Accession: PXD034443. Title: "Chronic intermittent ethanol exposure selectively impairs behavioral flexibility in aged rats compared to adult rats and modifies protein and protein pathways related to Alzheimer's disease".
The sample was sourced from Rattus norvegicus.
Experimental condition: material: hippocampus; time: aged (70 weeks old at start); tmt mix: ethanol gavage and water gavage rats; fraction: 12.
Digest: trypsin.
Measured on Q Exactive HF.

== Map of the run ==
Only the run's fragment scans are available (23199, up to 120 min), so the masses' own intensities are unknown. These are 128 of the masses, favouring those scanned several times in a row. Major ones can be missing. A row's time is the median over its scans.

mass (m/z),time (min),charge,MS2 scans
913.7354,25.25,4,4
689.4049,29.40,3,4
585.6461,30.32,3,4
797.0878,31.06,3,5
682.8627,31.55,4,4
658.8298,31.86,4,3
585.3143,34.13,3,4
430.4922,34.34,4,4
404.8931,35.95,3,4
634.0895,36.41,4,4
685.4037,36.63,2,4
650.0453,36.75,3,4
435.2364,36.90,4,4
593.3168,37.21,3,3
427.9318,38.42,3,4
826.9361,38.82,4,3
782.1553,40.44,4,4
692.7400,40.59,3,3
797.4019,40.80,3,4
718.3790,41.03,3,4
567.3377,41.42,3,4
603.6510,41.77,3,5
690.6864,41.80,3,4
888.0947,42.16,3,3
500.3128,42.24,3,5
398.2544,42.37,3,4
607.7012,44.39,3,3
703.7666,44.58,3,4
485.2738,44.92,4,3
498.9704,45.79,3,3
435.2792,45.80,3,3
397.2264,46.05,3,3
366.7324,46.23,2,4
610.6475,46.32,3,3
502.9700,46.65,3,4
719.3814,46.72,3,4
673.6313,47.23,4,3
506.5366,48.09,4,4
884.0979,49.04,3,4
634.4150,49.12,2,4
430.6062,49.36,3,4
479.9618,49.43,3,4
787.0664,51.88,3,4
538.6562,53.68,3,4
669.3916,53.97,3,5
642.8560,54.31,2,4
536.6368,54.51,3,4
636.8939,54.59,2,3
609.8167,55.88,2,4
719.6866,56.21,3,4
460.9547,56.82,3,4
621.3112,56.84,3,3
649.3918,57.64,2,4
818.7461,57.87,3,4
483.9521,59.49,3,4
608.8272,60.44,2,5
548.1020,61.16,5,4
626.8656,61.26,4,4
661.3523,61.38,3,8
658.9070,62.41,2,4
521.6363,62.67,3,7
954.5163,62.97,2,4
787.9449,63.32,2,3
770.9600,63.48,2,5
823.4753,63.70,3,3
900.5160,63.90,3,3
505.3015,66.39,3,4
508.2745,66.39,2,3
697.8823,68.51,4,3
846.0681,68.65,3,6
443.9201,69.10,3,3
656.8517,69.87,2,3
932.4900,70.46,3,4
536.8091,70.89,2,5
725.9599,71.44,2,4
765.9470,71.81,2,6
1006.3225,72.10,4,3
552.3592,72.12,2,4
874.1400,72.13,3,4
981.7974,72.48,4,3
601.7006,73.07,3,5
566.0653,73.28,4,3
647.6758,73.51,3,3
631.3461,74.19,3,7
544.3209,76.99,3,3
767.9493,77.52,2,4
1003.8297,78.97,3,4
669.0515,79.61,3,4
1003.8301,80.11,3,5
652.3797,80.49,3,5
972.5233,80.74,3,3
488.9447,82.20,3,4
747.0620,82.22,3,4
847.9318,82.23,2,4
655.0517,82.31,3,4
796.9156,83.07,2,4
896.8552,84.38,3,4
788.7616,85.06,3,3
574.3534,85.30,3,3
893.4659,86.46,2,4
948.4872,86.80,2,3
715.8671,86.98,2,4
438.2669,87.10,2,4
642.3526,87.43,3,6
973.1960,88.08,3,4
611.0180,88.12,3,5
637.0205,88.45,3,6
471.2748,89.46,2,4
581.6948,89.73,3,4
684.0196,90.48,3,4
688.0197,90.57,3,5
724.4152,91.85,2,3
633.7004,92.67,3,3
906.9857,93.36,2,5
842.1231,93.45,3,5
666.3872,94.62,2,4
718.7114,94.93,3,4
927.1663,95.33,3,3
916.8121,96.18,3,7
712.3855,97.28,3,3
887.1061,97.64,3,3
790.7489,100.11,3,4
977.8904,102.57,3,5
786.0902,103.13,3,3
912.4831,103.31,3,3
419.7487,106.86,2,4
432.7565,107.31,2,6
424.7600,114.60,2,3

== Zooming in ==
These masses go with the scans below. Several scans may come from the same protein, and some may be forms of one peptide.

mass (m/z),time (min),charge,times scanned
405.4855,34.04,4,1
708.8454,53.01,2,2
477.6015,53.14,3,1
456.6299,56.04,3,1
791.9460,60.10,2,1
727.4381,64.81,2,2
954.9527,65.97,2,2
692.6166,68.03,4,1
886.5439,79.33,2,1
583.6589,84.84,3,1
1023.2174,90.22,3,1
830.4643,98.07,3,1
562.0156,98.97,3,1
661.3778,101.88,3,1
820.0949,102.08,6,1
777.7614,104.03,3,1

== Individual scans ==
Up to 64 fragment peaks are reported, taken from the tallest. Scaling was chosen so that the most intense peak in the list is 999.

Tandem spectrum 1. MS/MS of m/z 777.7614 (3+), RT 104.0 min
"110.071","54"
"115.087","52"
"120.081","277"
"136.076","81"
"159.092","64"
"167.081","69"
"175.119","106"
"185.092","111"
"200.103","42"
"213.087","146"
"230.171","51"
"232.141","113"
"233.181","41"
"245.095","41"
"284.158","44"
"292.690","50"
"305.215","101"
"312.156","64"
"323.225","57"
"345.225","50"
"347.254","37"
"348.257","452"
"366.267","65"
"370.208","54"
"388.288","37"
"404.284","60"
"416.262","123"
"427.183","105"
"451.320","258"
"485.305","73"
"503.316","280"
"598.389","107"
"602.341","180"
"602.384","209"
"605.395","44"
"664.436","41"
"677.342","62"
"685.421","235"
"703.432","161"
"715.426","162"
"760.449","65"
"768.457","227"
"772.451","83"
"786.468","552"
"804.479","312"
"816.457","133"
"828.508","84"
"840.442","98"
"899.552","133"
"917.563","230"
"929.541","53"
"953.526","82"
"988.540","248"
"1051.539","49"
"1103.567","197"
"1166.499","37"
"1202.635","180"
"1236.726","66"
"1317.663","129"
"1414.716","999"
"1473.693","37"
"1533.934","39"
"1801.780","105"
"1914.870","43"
Explained peaks: 175.119 y1 +R | 232.141 y2 +G | 345.225 y3 +I | 416.262 y4 +A | 602.341 y5 +W | 715.426 y6 +L | 828.508 y7 +L | 988.540 y8 +C(+57.02) | 1103.567 y9 +D | 1202.635 y10 +V | 1317.663 y11 +D | 1414.716 y12 +P | 503.316 b2 +(+304.21)-PT | 602.384 b3 +V | 703.432 b4 +T | 804.479 b5 +T | 917.563 b6 +I | 485.305 b2-H2O | 685.421 b4-H2O | 786.468 b5-H2O | 899.552 b6-H2O | 185.092 internal PD-CO | 213.087 internal PD | 312.156 internal PDV | 427.183 internal PDVD | 159.092 imm(W) | 305.215 tag ion
Interpretation: (+304.21)-PTVTTIPDVDC(+57.02)LLWAIGR (high)

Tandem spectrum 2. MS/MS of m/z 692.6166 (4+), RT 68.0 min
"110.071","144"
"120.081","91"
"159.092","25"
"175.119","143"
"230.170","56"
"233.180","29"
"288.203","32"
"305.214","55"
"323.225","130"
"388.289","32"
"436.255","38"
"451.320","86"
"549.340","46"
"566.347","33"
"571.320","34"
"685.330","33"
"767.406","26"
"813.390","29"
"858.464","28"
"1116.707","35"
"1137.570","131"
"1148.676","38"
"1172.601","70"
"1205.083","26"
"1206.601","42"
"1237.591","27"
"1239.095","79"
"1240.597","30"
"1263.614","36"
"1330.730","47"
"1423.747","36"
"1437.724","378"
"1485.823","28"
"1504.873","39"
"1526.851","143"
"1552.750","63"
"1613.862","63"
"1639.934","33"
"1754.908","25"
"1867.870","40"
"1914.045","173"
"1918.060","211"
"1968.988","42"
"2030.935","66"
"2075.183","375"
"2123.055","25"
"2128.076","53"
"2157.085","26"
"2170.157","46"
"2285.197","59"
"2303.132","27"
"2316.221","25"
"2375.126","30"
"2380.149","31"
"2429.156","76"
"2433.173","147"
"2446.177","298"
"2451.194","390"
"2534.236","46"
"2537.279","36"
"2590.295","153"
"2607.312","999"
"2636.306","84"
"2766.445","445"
Explained peaks: 175.119 y1 +R | 685.330 y5 | 813.390 y6 +Q | 1137.570 y9 +PNL | 1437.724 y12 +GSR | 1552.750 y13 +D | 1867.870 y15 +WE | 2030.935 y16 +Y | 1330.730 b5 | 2170.157 b13 | 1613.862 b8-NH3 | 120.081 imm(F) | 159.092 imm(W) | 305.214 tag ion
Interpretation: (+304.21)-K(+304.21)YWEDGSRPNLQSFFER (high)

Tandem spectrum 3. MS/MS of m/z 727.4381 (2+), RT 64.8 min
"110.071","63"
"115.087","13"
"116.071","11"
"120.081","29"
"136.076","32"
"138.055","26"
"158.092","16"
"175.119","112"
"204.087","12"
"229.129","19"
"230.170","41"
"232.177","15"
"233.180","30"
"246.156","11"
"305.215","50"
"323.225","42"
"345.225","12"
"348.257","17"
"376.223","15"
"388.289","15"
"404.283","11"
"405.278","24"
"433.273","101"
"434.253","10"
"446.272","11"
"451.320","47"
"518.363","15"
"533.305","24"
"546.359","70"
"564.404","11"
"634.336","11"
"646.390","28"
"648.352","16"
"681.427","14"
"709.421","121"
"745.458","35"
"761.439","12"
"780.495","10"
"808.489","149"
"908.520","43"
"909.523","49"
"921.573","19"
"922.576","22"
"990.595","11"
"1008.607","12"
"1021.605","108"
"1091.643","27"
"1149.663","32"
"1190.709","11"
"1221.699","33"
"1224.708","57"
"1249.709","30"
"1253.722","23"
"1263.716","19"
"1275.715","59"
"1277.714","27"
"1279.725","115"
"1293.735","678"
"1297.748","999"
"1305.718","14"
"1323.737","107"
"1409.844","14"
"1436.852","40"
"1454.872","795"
Explained peaks: 175.119 y1 +R | 246.156 y2 +A | 345.225 y3 +V | 446.272 y4 +T | 533.305 y5 +S | 646.390 y6 +I | 745.458 y7 +V | 908.520 y8 +Y | 1021.605 y9 +I | 433.273 b1 +(+304.21)-Q | 546.359 b2 +I | 709.421 b3 +Y | 808.489 b4 +V | 921.573 b5 +I | 1008.607 b6 +S | 158.092 y1-NH3 | 229.129 y2-NH3 | 990.595 b6-H2O | 1091.643 b7-H2O | 1190.709 b8-H2O | 405.278 a1 | 518.363 a2 | 681.427 a3 | 780.495 a4 | 376.223 internal IYV | 136.076 imm(Y) | 305.215 tag ion | 909.523 y8+i
Interpretation: (+304.21)-QIYVISTVAR (high)

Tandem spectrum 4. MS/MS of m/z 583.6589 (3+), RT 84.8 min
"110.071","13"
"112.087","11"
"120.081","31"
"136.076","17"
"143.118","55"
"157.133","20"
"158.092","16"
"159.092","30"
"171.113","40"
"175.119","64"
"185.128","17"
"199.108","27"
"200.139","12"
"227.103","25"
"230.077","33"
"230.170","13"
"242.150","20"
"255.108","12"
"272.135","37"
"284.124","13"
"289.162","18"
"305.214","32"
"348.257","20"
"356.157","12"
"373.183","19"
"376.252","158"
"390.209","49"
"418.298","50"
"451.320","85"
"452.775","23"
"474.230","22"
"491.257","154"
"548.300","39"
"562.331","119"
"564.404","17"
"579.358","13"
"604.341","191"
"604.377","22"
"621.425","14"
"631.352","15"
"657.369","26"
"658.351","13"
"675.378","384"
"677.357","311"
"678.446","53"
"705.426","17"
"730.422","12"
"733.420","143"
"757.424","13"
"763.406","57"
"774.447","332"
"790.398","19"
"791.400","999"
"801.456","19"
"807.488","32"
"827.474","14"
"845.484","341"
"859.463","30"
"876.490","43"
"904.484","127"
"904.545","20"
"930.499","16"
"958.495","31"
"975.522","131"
Explained peaks: 175.119 y1 +R | 289.162 y2 +N | 390.209 y3 +T | 491.257 y4 +T | 604.341 y5 +L | 675.378 y6 +A | 774.447 y7 +V | 845.484 y8 +A | 376.252 b1 +(+304.21)-A | 562.331 b2 +W | 677.357 b3 +D | 791.400 b4 +N | 904.484 b5 +I | 975.522 b6 +A | 158.092 y1-NH3 | 272.135 y2-NH3 | 373.183 y3-NH3 | 474.230 y4-NH3 | 657.369 y6-H2O | 658.351 y6-NH3 | 757.424 y7-NH3 | 827.474 y8-H2O | 958.495 b6-NH3 | 348.257 a1 | 763.406 a4 | 876.490 a5 | 143.118 internal AV-CO | 157.133 internal IA-CO | 171.113 internal AV | 185.128 internal IA | 230.077 internal DN | 242.150 internal AVA | 112.087 imm(R-NH3) | 159.092 imm(W) | 305.214 tag ion
Interpretation: (+304.21)-AWDNIAVALTTNR (high)

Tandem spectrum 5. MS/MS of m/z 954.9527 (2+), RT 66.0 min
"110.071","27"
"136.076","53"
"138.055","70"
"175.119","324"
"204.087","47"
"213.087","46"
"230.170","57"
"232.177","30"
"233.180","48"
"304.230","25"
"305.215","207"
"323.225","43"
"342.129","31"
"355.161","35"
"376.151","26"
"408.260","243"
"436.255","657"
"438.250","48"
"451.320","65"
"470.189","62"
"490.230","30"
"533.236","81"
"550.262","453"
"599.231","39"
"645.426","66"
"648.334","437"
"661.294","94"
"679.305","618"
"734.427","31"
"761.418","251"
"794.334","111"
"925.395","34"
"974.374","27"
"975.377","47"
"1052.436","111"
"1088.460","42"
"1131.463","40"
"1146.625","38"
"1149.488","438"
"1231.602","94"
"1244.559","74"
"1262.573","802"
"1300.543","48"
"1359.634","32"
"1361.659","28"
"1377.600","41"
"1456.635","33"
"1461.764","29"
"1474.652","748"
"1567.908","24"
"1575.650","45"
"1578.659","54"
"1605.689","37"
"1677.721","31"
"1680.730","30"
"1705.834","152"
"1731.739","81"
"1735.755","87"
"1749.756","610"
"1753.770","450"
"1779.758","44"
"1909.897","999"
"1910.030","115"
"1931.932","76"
Explained peaks: 175.119 y1 +R | 550.262 y4 +PYD | 679.305 y5 +E | 794.334 y6 +D | 436.255 b1 +(+304.21)-M | 648.334 b3 +PD | 761.418 b4 +L | 1359.634 b10 | 533.236 y4-NH3 | 661.294 y5-H2O | 1131.463 y10-NH3 | 1456.635 y13-NH3 | 408.260 a1 | 342.129 internal DEP | 355.161 internal PGAE | 376.151 internal PYD | 470.189 internal PGAED | 599.231 internal PGAEDE | 136.076 imm(Y) | 305.215 tag ion
Interpretation: (+304.21)-MPDLPGAEDEPYDR (high)

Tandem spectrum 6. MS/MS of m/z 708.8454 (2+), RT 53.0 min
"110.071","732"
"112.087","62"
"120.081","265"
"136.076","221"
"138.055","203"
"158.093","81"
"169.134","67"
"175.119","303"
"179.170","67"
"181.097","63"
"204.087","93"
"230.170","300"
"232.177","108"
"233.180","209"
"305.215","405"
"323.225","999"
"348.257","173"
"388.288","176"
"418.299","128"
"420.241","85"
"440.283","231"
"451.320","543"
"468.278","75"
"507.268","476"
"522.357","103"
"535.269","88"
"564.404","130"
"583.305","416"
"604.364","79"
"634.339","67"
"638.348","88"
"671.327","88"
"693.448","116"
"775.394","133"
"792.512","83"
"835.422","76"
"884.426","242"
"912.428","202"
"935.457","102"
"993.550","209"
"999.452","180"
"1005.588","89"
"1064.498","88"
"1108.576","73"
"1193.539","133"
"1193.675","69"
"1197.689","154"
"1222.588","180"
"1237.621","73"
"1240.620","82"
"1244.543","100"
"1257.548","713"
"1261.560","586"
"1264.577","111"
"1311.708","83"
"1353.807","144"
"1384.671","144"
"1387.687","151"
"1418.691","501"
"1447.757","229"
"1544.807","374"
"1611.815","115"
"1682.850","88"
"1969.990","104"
Explained peaks: none made
Interpretation: unassigned

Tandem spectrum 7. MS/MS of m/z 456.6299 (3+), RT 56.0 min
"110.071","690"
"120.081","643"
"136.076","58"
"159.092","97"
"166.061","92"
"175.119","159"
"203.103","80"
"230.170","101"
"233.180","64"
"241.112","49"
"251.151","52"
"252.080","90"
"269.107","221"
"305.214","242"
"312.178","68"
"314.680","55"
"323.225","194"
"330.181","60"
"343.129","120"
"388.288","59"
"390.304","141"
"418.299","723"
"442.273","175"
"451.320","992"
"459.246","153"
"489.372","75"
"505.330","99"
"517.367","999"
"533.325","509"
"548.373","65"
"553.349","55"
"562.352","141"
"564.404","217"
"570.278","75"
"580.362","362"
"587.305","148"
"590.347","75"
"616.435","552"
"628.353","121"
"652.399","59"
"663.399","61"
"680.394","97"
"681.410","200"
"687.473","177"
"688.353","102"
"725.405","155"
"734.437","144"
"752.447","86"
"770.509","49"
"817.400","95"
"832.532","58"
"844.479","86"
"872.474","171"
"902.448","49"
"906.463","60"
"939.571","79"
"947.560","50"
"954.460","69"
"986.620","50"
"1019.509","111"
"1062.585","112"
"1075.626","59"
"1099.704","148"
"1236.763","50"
Explained peaks: 451.320 y1 +K(+304.21) | 580.362 y2 +E | 681.410 y3 +T | 752.447 y4 +A | 418.299 b1 +(+304.21)-L | 517.367 b2 +V | 616.435 b3 +V | 687.473 b4 +A | 562.352 y2-H2O | 663.399 y3-H2O | 734.437 y4-H2O | 770.509 b5-H2O | 390.304 a1 | 489.372 a2 | 305.214 tag ion
Interpretation: (+304.21)-LVVATEK(+304.21) (high)
Likely also present: (+304.21)-LDFTQFHR/3 at m/z 456.58, with 175.119 y1 | 312.178 y2 | 459.246 y3 | 533.325 b2 | 587.305 y4 | 680.394 b3 | 688.353 y5

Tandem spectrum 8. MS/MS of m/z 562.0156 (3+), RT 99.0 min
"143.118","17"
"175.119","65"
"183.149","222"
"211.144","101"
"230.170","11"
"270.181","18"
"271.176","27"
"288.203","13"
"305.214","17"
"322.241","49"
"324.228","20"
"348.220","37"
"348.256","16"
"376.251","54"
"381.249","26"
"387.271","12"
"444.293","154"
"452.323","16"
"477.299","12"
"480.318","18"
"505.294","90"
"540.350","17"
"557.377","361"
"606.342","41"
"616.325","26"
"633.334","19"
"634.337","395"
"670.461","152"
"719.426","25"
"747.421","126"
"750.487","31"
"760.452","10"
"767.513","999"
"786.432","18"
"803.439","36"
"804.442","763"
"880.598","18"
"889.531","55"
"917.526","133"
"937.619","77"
Explained peaks: 175.119 y1 +R | 288.203 y2 +L | 387.271 y3 +V | 444.293 y4 +G | 557.377 y5 +L | 670.461 y6 +I | 767.513 y7 +P | 880.598 y8 +L | 937.619 y9 +G | 376.251 b1 +(+304.21)-A | 505.294 b2 +E | 634.337 b3 +E | 747.421 b4 +L | 804.442 b5 +G | 917.526 b6 +L | 271.176 y2-NH3 | 540.350 y5-NH3 | 750.487 y7-NH3 | 616.325 b3-H2O | 786.432 b5-H2O | 348.256 a1 | 477.299 a2 | 606.342 a3 | 719.426 a4 | 889.531 a6 | 183.149 internal LP-CO | 211.144 internal LP | 270.181 internal LGV | 324.228 internal LPI | 381.249 internal LGLP | 480.318 internal PILGV | 305.214 tag ion
Interpretation: (+304.21)-AEELGLPILGVLR (high)

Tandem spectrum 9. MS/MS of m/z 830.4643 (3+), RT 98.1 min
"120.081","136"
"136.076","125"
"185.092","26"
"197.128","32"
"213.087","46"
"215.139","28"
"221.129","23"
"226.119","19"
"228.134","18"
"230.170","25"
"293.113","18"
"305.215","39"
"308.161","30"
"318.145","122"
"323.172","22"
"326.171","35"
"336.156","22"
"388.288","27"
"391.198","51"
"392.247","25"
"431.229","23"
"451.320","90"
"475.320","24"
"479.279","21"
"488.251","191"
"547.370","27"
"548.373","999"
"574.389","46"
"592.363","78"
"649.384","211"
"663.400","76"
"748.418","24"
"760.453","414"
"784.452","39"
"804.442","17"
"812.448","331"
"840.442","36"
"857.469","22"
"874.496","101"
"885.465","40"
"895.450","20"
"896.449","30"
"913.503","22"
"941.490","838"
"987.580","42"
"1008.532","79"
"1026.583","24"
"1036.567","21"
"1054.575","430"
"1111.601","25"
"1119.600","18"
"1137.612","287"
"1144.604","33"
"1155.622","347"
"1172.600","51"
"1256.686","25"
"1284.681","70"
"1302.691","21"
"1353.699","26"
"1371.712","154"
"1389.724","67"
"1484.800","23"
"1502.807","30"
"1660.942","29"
Explained peaks: 451.320 y1 +K(+304.21) | 548.373 y2 +P | 663.400 y3 +D | 760.453 y4 +P | 874.496 y5 +N | 987.580 y6 +L | 392.247 b1 +(+304.21)-S | 479.279 b2 +S | 592.363 b3 +L | 649.384 b4 +G | 812.448 b5 +Y | 941.490 b6 +E | 1054.575 b7 +I | 1155.622 b8 +T | 1302.691 b9 +F | 1389.724 b10 +S | 1502.807 b11 +L | 857.469 y5-NH3 | 1036.567 b7-H2O | 1137.612 b8-H2O | 1284.681 b9-H2O | 1371.712 b10-H2O | 1484.800 b11-H2O | 784.452 a5 | 1026.583 a7 | 185.092 internal PD-CO | 197.128 internal IT-H2O | 213.087 internal PD | 215.139 internal IT | 228.134 internal LN | 293.113 internal YE | 318.145 internal TFS-H2O | 336.156 internal TFS | 120.081 imm(F) | 136.076 imm(Y) | 305.215 tag ion
Interpretation: (+304.21)-SSLGYEITFSLLNPDPK(+304.21) (high)

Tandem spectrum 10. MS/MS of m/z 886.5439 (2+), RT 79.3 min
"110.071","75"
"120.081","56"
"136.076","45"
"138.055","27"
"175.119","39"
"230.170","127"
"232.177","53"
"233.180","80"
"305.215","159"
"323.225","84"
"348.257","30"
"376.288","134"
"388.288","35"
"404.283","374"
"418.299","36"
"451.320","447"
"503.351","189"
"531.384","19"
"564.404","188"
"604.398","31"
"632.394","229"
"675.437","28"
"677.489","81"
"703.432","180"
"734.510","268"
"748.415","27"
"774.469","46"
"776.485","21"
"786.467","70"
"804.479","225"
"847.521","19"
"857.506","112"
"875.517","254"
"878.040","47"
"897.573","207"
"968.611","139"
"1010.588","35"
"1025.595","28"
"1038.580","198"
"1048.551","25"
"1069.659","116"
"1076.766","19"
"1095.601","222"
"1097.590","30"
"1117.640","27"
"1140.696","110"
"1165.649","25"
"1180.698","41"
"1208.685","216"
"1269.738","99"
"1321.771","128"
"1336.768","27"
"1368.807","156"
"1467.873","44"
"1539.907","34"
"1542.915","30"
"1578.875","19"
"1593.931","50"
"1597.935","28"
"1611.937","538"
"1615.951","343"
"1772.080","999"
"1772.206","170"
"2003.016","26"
Explained peaks: 451.320 y1 +K(+304.21) | 564.404 y2 +I | 677.489 y3 +L | 734.510 y4 +G | 897.573 y5 +Y | 968.611 y6 +A | 1069.659 y7 +T | 1140.696 y8 +A | 1269.738 y9 +E | 1368.807 y10 +V | 404.283 b1 +(+304.21)-V | 503.351 b2 +V | 632.394 b3 +E | 703.432 b4 +A | 804.479 b5 +T | 875.517 b6 +A | 1038.580 b7 +Y | 1095.601 b8 +G | 1208.685 b9 +L | 1321.771 b10 +I | 786.467 b5-H2O | 857.506 b6-H2O | 376.288 a1 | 604.398 a3 | 675.437 a4 | 776.485 a5 | 847.521 a6 | 1010.588 a7 | 1180.698 a9 | 1772.080 p | 136.076 imm(Y) | 305.215 tag ion
Interpretation: (+304.21)-VVEATAYGLIK(+304.21) (high)

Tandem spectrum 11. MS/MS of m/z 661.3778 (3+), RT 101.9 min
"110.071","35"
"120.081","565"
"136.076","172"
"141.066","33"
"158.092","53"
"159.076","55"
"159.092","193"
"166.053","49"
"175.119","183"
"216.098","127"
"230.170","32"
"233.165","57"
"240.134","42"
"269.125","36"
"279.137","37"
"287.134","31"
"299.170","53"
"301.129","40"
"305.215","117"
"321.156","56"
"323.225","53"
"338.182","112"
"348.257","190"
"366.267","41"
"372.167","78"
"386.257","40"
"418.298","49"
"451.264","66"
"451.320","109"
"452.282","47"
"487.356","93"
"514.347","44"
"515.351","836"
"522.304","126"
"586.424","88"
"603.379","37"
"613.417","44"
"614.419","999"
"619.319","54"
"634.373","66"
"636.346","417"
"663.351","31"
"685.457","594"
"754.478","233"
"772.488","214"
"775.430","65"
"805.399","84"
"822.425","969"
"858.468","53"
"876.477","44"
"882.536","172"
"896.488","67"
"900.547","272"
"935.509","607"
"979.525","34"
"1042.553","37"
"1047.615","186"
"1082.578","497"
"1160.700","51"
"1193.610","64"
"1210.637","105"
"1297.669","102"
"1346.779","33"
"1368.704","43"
Explained peaks: 175.119 y1 +R | 338.182 y2 +Y | 451.264 y3 +L | 522.304 y4 +A | 636.346 y5 +N | 822.425 y6 +W | 935.509 y7 +L | 1082.578 y8 +F | 1210.637 y9 +Q | 1297.669 y10 +S | 1368.704 y11 +A | 515.351 b2 +(+304.21)-PL | 614.419 b3 +V | 685.457 b4 +A | 772.488 b5 +S | 900.547 b6 +Q | 1047.615 b7 +F | 1160.700 b8 +L | 1346.779 b9 +W | 158.092 y1-NH3 | 321.156 y2-NH3 | 619.319 y5-NH3 | 805.399 y6-NH3 | 1193.610 y9-NH3 | 754.478 b5-H2O | 882.536 b6-H2O | 487.356 a2 | 586.424 a3 | 141.066 internal AS-H2O | 159.076 internal AS | 216.098 internal SQ | 269.125 internal ASQ-H2O | 287.134 internal ASQ | 299.170 internal NAL | 301.129 internal WN | 372.167 internal WNA | 120.081 imm(F) | 136.076 imm(Y) | 159.092 imm(W) | 305.215 tag ion
Interpretation: (+304.21)-PLVASQFLWNALYR (high)

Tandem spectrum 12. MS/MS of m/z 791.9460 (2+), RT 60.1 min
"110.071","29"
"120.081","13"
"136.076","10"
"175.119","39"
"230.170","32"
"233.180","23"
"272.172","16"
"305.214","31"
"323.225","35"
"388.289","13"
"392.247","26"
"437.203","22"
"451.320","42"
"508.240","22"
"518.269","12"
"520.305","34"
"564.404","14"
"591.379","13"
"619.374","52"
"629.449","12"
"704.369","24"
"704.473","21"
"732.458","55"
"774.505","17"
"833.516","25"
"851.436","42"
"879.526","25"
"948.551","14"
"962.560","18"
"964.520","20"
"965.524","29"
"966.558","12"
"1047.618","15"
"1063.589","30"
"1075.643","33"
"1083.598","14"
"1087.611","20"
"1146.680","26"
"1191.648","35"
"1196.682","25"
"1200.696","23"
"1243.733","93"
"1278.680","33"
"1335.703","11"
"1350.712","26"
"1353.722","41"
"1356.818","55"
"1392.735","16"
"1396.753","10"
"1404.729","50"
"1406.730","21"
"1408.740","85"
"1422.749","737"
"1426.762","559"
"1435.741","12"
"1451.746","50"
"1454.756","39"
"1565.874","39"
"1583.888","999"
Explained peaks: 175.119 y1 +R | 518.269 y5 | 704.369 y7 +SV | 851.436 y8 +F | 964.520 y9 +L | 1063.589 y10 +V | 1191.648 y11 +Q | 392.247 b1 +(+304.21)-S | 520.305 b2 +Q | 619.374 b3 +V | 732.458 b4 +L | 879.526 b5 +F | 966.558 b6 +S | 948.551 b6-H2O | 1047.618 b7-H2O | 591.379 a3 | 120.081 imm(F) | 305.214 tag ion
Interpretation: (+304.21)-SQVLFSVSQGAR (fairly high)

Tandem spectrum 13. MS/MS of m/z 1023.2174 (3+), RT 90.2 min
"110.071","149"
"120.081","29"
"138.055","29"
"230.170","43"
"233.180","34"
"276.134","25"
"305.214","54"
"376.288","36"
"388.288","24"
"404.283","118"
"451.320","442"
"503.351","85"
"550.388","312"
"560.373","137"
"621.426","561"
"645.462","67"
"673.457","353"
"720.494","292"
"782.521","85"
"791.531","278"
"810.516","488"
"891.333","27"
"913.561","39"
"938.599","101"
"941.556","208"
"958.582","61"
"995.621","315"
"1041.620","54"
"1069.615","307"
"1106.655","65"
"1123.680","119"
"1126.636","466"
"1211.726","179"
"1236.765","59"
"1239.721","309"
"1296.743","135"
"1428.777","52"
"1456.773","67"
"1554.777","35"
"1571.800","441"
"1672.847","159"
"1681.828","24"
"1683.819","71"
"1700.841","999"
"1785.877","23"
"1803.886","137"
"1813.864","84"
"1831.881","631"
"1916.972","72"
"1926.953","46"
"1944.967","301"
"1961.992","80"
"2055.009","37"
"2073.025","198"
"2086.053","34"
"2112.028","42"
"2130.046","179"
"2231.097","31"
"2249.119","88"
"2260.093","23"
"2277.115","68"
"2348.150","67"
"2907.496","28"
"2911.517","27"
Explained peaks: 451.320 y1 +K(+304.21) | 550.388 y2 +V | 621.426 y3 +A | 720.494 y4 +V | 791.531 y5 +A | 938.599 y6 +F | 995.621 y7 +G | 1123.680 y8 +Q | 1236.765 y9 +L | 404.283 b1 +(+304.21)-V | 503.351 b2 +V | 560.373 b3 +G | 673.457 b4 +I | 810.516 b5 +H | 941.556 b6 +M | 1069.615 b7 +Q | 1126.636 b8 +G | 1239.721 b9 +I | 1296.743 b10 +G | 1456.773 b11 +C(+57.02) | 1571.800 b12 +D | 1700.841 b13 +E | 1831.881 b14 +M | 1944.967 b15 +L | 2073.025 b16 +Q | 2130.046 b17 +G | 2277.115 b18 +F | 2348.150 b19 +A | 1106.655 y8-NH3 | 1554.777 b12-NH3 | 1683.819 b13-NH3 | 1813.864 b14-H2O | 1926.953 b15-H2O | 2055.009 b16-H2O | 2112.028 b17-H2O | 2260.093 b18-NH3 | 376.288 a1 | 645.462 a4 | 782.521 a5 | 913.561 a6 | 1041.620 a7 | 1211.726 a9 | 1428.777 a11 | 1672.847 a13 | 1803.886 a14 | 1916.972 a15 | 2249.119 a18 | 276.134 internal GFA | 110.071 imm(H) | 120.081 imm(F) | 305.214 tag ion
Interpretation: (+304.21)-VVGIHMQGIGC(+57.02)DEMLQGFAVAVK(+304.21) (high)

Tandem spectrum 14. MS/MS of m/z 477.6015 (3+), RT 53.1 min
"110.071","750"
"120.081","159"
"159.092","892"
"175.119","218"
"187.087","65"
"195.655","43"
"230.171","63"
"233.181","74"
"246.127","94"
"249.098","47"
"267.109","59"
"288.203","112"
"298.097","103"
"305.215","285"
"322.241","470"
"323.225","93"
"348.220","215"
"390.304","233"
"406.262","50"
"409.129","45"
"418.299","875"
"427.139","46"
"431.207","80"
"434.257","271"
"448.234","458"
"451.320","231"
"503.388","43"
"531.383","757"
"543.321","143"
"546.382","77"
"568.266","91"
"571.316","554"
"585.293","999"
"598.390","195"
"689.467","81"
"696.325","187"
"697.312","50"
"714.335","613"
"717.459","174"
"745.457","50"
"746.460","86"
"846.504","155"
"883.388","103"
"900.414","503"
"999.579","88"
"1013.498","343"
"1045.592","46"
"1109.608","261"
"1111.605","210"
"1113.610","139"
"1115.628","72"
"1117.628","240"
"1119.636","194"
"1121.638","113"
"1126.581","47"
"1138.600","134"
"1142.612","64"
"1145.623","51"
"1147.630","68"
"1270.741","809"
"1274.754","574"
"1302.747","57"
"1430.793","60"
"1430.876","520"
Explained peaks: 175.119 y1 +R | 288.203 y2 +I | 448.234 y3 +C(+57.02) | 585.293 y4 +H | 714.335 y5 +E | 900.414 y6 +W | 1013.498 y7 +L | 418.299 b1 +(+304.21)-I | 531.383 b2 +L | 717.459 b3 +W | 846.504 b4 +E | 431.207 y3-NH3 | 568.266 y4-NH3 | 696.325 y5-H2O | 697.312 y5-NH3 | 883.388 y6-NH3 | 390.304 a1 | 503.388 a2 | 689.467 a3 | 1430.793 p | 249.098 internal EH-H2O | 267.109 internal EH | 298.097 internal HC(+57.02) | 409.129 internal EHC(+57.02)-H2O | 427.139 internal EHC(+57.02) | 110.071 imm(H) | 159.092 imm(W) | 305.215 tag ion
Interpretation: (+304.21)-ILWEHC(+57.02)IR (high)

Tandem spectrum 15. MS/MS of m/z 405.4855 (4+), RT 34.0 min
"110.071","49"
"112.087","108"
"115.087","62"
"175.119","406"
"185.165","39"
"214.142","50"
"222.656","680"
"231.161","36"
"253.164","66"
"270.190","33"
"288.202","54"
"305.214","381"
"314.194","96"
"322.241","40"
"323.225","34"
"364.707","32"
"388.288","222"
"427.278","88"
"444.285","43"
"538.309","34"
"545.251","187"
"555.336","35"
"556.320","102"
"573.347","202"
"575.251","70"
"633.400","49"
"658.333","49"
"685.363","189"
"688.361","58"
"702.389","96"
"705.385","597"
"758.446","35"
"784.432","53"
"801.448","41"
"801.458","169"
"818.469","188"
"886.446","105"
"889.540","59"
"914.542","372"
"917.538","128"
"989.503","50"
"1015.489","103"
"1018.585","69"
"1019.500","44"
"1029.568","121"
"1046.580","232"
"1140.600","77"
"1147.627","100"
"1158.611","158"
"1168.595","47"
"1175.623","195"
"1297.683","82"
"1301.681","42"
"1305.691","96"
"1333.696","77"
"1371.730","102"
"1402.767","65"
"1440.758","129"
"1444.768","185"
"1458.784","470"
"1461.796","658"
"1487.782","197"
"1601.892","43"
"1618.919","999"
Explained peaks: 175.119 y1 +R | 222.656 y3²⁺ +IR | 573.347 y4 +E | 702.389 y5 +E | 801.458 y6 +V | 914.542 y7 +L | 1029.568 y8 +D | 1158.611 y9 +E | 231.161 b1²⁺ +(+304.21)-R | 705.385 b3 +ED | 818.469 b4 +L | 917.538 b5 +V | 1046.580 b6 +E | 1175.623 b7 +E | 314.194 y2-NH3 | 427.278 y3-NH3 | 214.142 y3-NH3²⁺ | 555.336 y4-H2O | 556.320 y4-NH3 | 685.363 y5-NH3 | 784.432 y6-NH3 | 1140.600 y9-H2O | 688.361 b3-NH3 | 801.448 b4-NH3 | 889.540 a5 | 1018.585 a6 | 1147.627 a7 | 1618.919 p | 270.190 internal IR | 112.087 imm(R-NH3) | 305.214 tag ion
Interpretation: (+304.21)-REDLVEEIRR (high)

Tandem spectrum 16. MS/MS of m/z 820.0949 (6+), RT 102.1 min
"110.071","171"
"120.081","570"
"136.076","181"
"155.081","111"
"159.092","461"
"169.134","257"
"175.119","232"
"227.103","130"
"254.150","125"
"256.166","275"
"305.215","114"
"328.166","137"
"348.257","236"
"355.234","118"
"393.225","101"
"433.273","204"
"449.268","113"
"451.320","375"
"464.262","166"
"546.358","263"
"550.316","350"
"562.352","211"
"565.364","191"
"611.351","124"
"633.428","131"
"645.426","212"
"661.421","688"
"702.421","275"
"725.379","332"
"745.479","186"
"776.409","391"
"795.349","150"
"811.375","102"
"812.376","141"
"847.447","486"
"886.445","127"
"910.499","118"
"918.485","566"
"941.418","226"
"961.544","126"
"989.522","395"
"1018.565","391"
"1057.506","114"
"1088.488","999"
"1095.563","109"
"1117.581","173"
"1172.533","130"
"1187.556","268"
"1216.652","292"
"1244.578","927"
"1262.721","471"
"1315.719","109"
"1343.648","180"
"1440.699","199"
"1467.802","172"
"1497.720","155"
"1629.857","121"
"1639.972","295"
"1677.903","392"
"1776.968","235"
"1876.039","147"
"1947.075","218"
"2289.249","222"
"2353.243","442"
Explained peaks: 451.320 y1 +K(+304.21) | 565.364 y2 +N | 702.421 y3 +H | 1467.802 y10 | 2353.243 y18 | 449.268 b2 +(+304.21)-GS | 550.316 b3 +T | 776.409 b5 +PE | 847.447 b6 +A | 918.485 b7 +A | 989.522 b8 +A | 1117.581 b9 +Q | 1216.652 b10 +V | 1315.719 b11 +V | 1629.857 b13 +QW | 2289.249 y18-CH4SO | 110.071 imm(H) | 120.081 imm(F) | 159.092 imm(W) | 305.215 tag ion
Interpretation: (+304.21)-GSTPEAAAQVVQWVSFADSDIVPPASTWVFPTLGIM(+15.99)HHNK(+304.21) (fairly high)

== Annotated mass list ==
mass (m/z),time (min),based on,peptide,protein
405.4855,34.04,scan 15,(+304.21)-REDLVEEIRR,Hars1
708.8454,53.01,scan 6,unassigned,-
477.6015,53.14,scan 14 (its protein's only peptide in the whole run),(+304.21)-ILWEHC(+57.02)IR,Vps50 (rests on one peptide)
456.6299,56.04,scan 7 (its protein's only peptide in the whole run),(+304.21)-LVVATEK(+304.21),Emc1 (rests on one peptide)
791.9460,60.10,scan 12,(+304.21)-SQVLFSVSQGAR,Cspg4
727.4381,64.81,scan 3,(+304.21)-QIYVISTVAR,Skic2
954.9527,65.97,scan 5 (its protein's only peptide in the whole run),(+304.21)-MPDLPGAEDEPYDR,Kyat1 (rests on one peptide)
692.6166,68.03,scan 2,(+304.21)-K(+304.21)YWEDGSRPNLQSFFER,Gdap1l1
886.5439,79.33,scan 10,(+304.21)-VVEATAYGLIK(+304.21),Kit
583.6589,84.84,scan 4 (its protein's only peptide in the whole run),(+304.21)-AWDNIAVALTTNR,Als2 (rests on one peptide)
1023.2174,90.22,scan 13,(+304.21)-VVGIHMQGIGC(+57.02)DEMLQGFAVAVK(+304.21),Gsr
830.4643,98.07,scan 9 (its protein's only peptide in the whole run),(+304.21)-SSLGYEITFSLLNPDPK(+304.21),Pigs (rests on one peptide)
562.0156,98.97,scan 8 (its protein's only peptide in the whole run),(+304.21)-AEELGLPILGVLR,Acaa1a (or a close relative) (rests on one peptide)
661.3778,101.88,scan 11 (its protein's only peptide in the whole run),(+304.21)-PLVASQFLWNALYR,Smyd5 (rests on one peptide)
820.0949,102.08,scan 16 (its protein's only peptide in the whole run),(+304.21)-GSTPEAAAQVVQWVSFADSDIVPPASTWVFPTLGIM(+15.99)HHNK(+304.21),Eef1g (rests on one peptide)
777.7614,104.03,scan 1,(+304.21)-PTVTTIPDVDC(+57.02)LLWAIGR,Gsr

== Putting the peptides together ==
- Scans 1 and 13: 2 peptides of Glutathione reductase (Gsr, A0A8I6A0A3). These scans cover residues 298-315 and 454-476 of its 502 residues.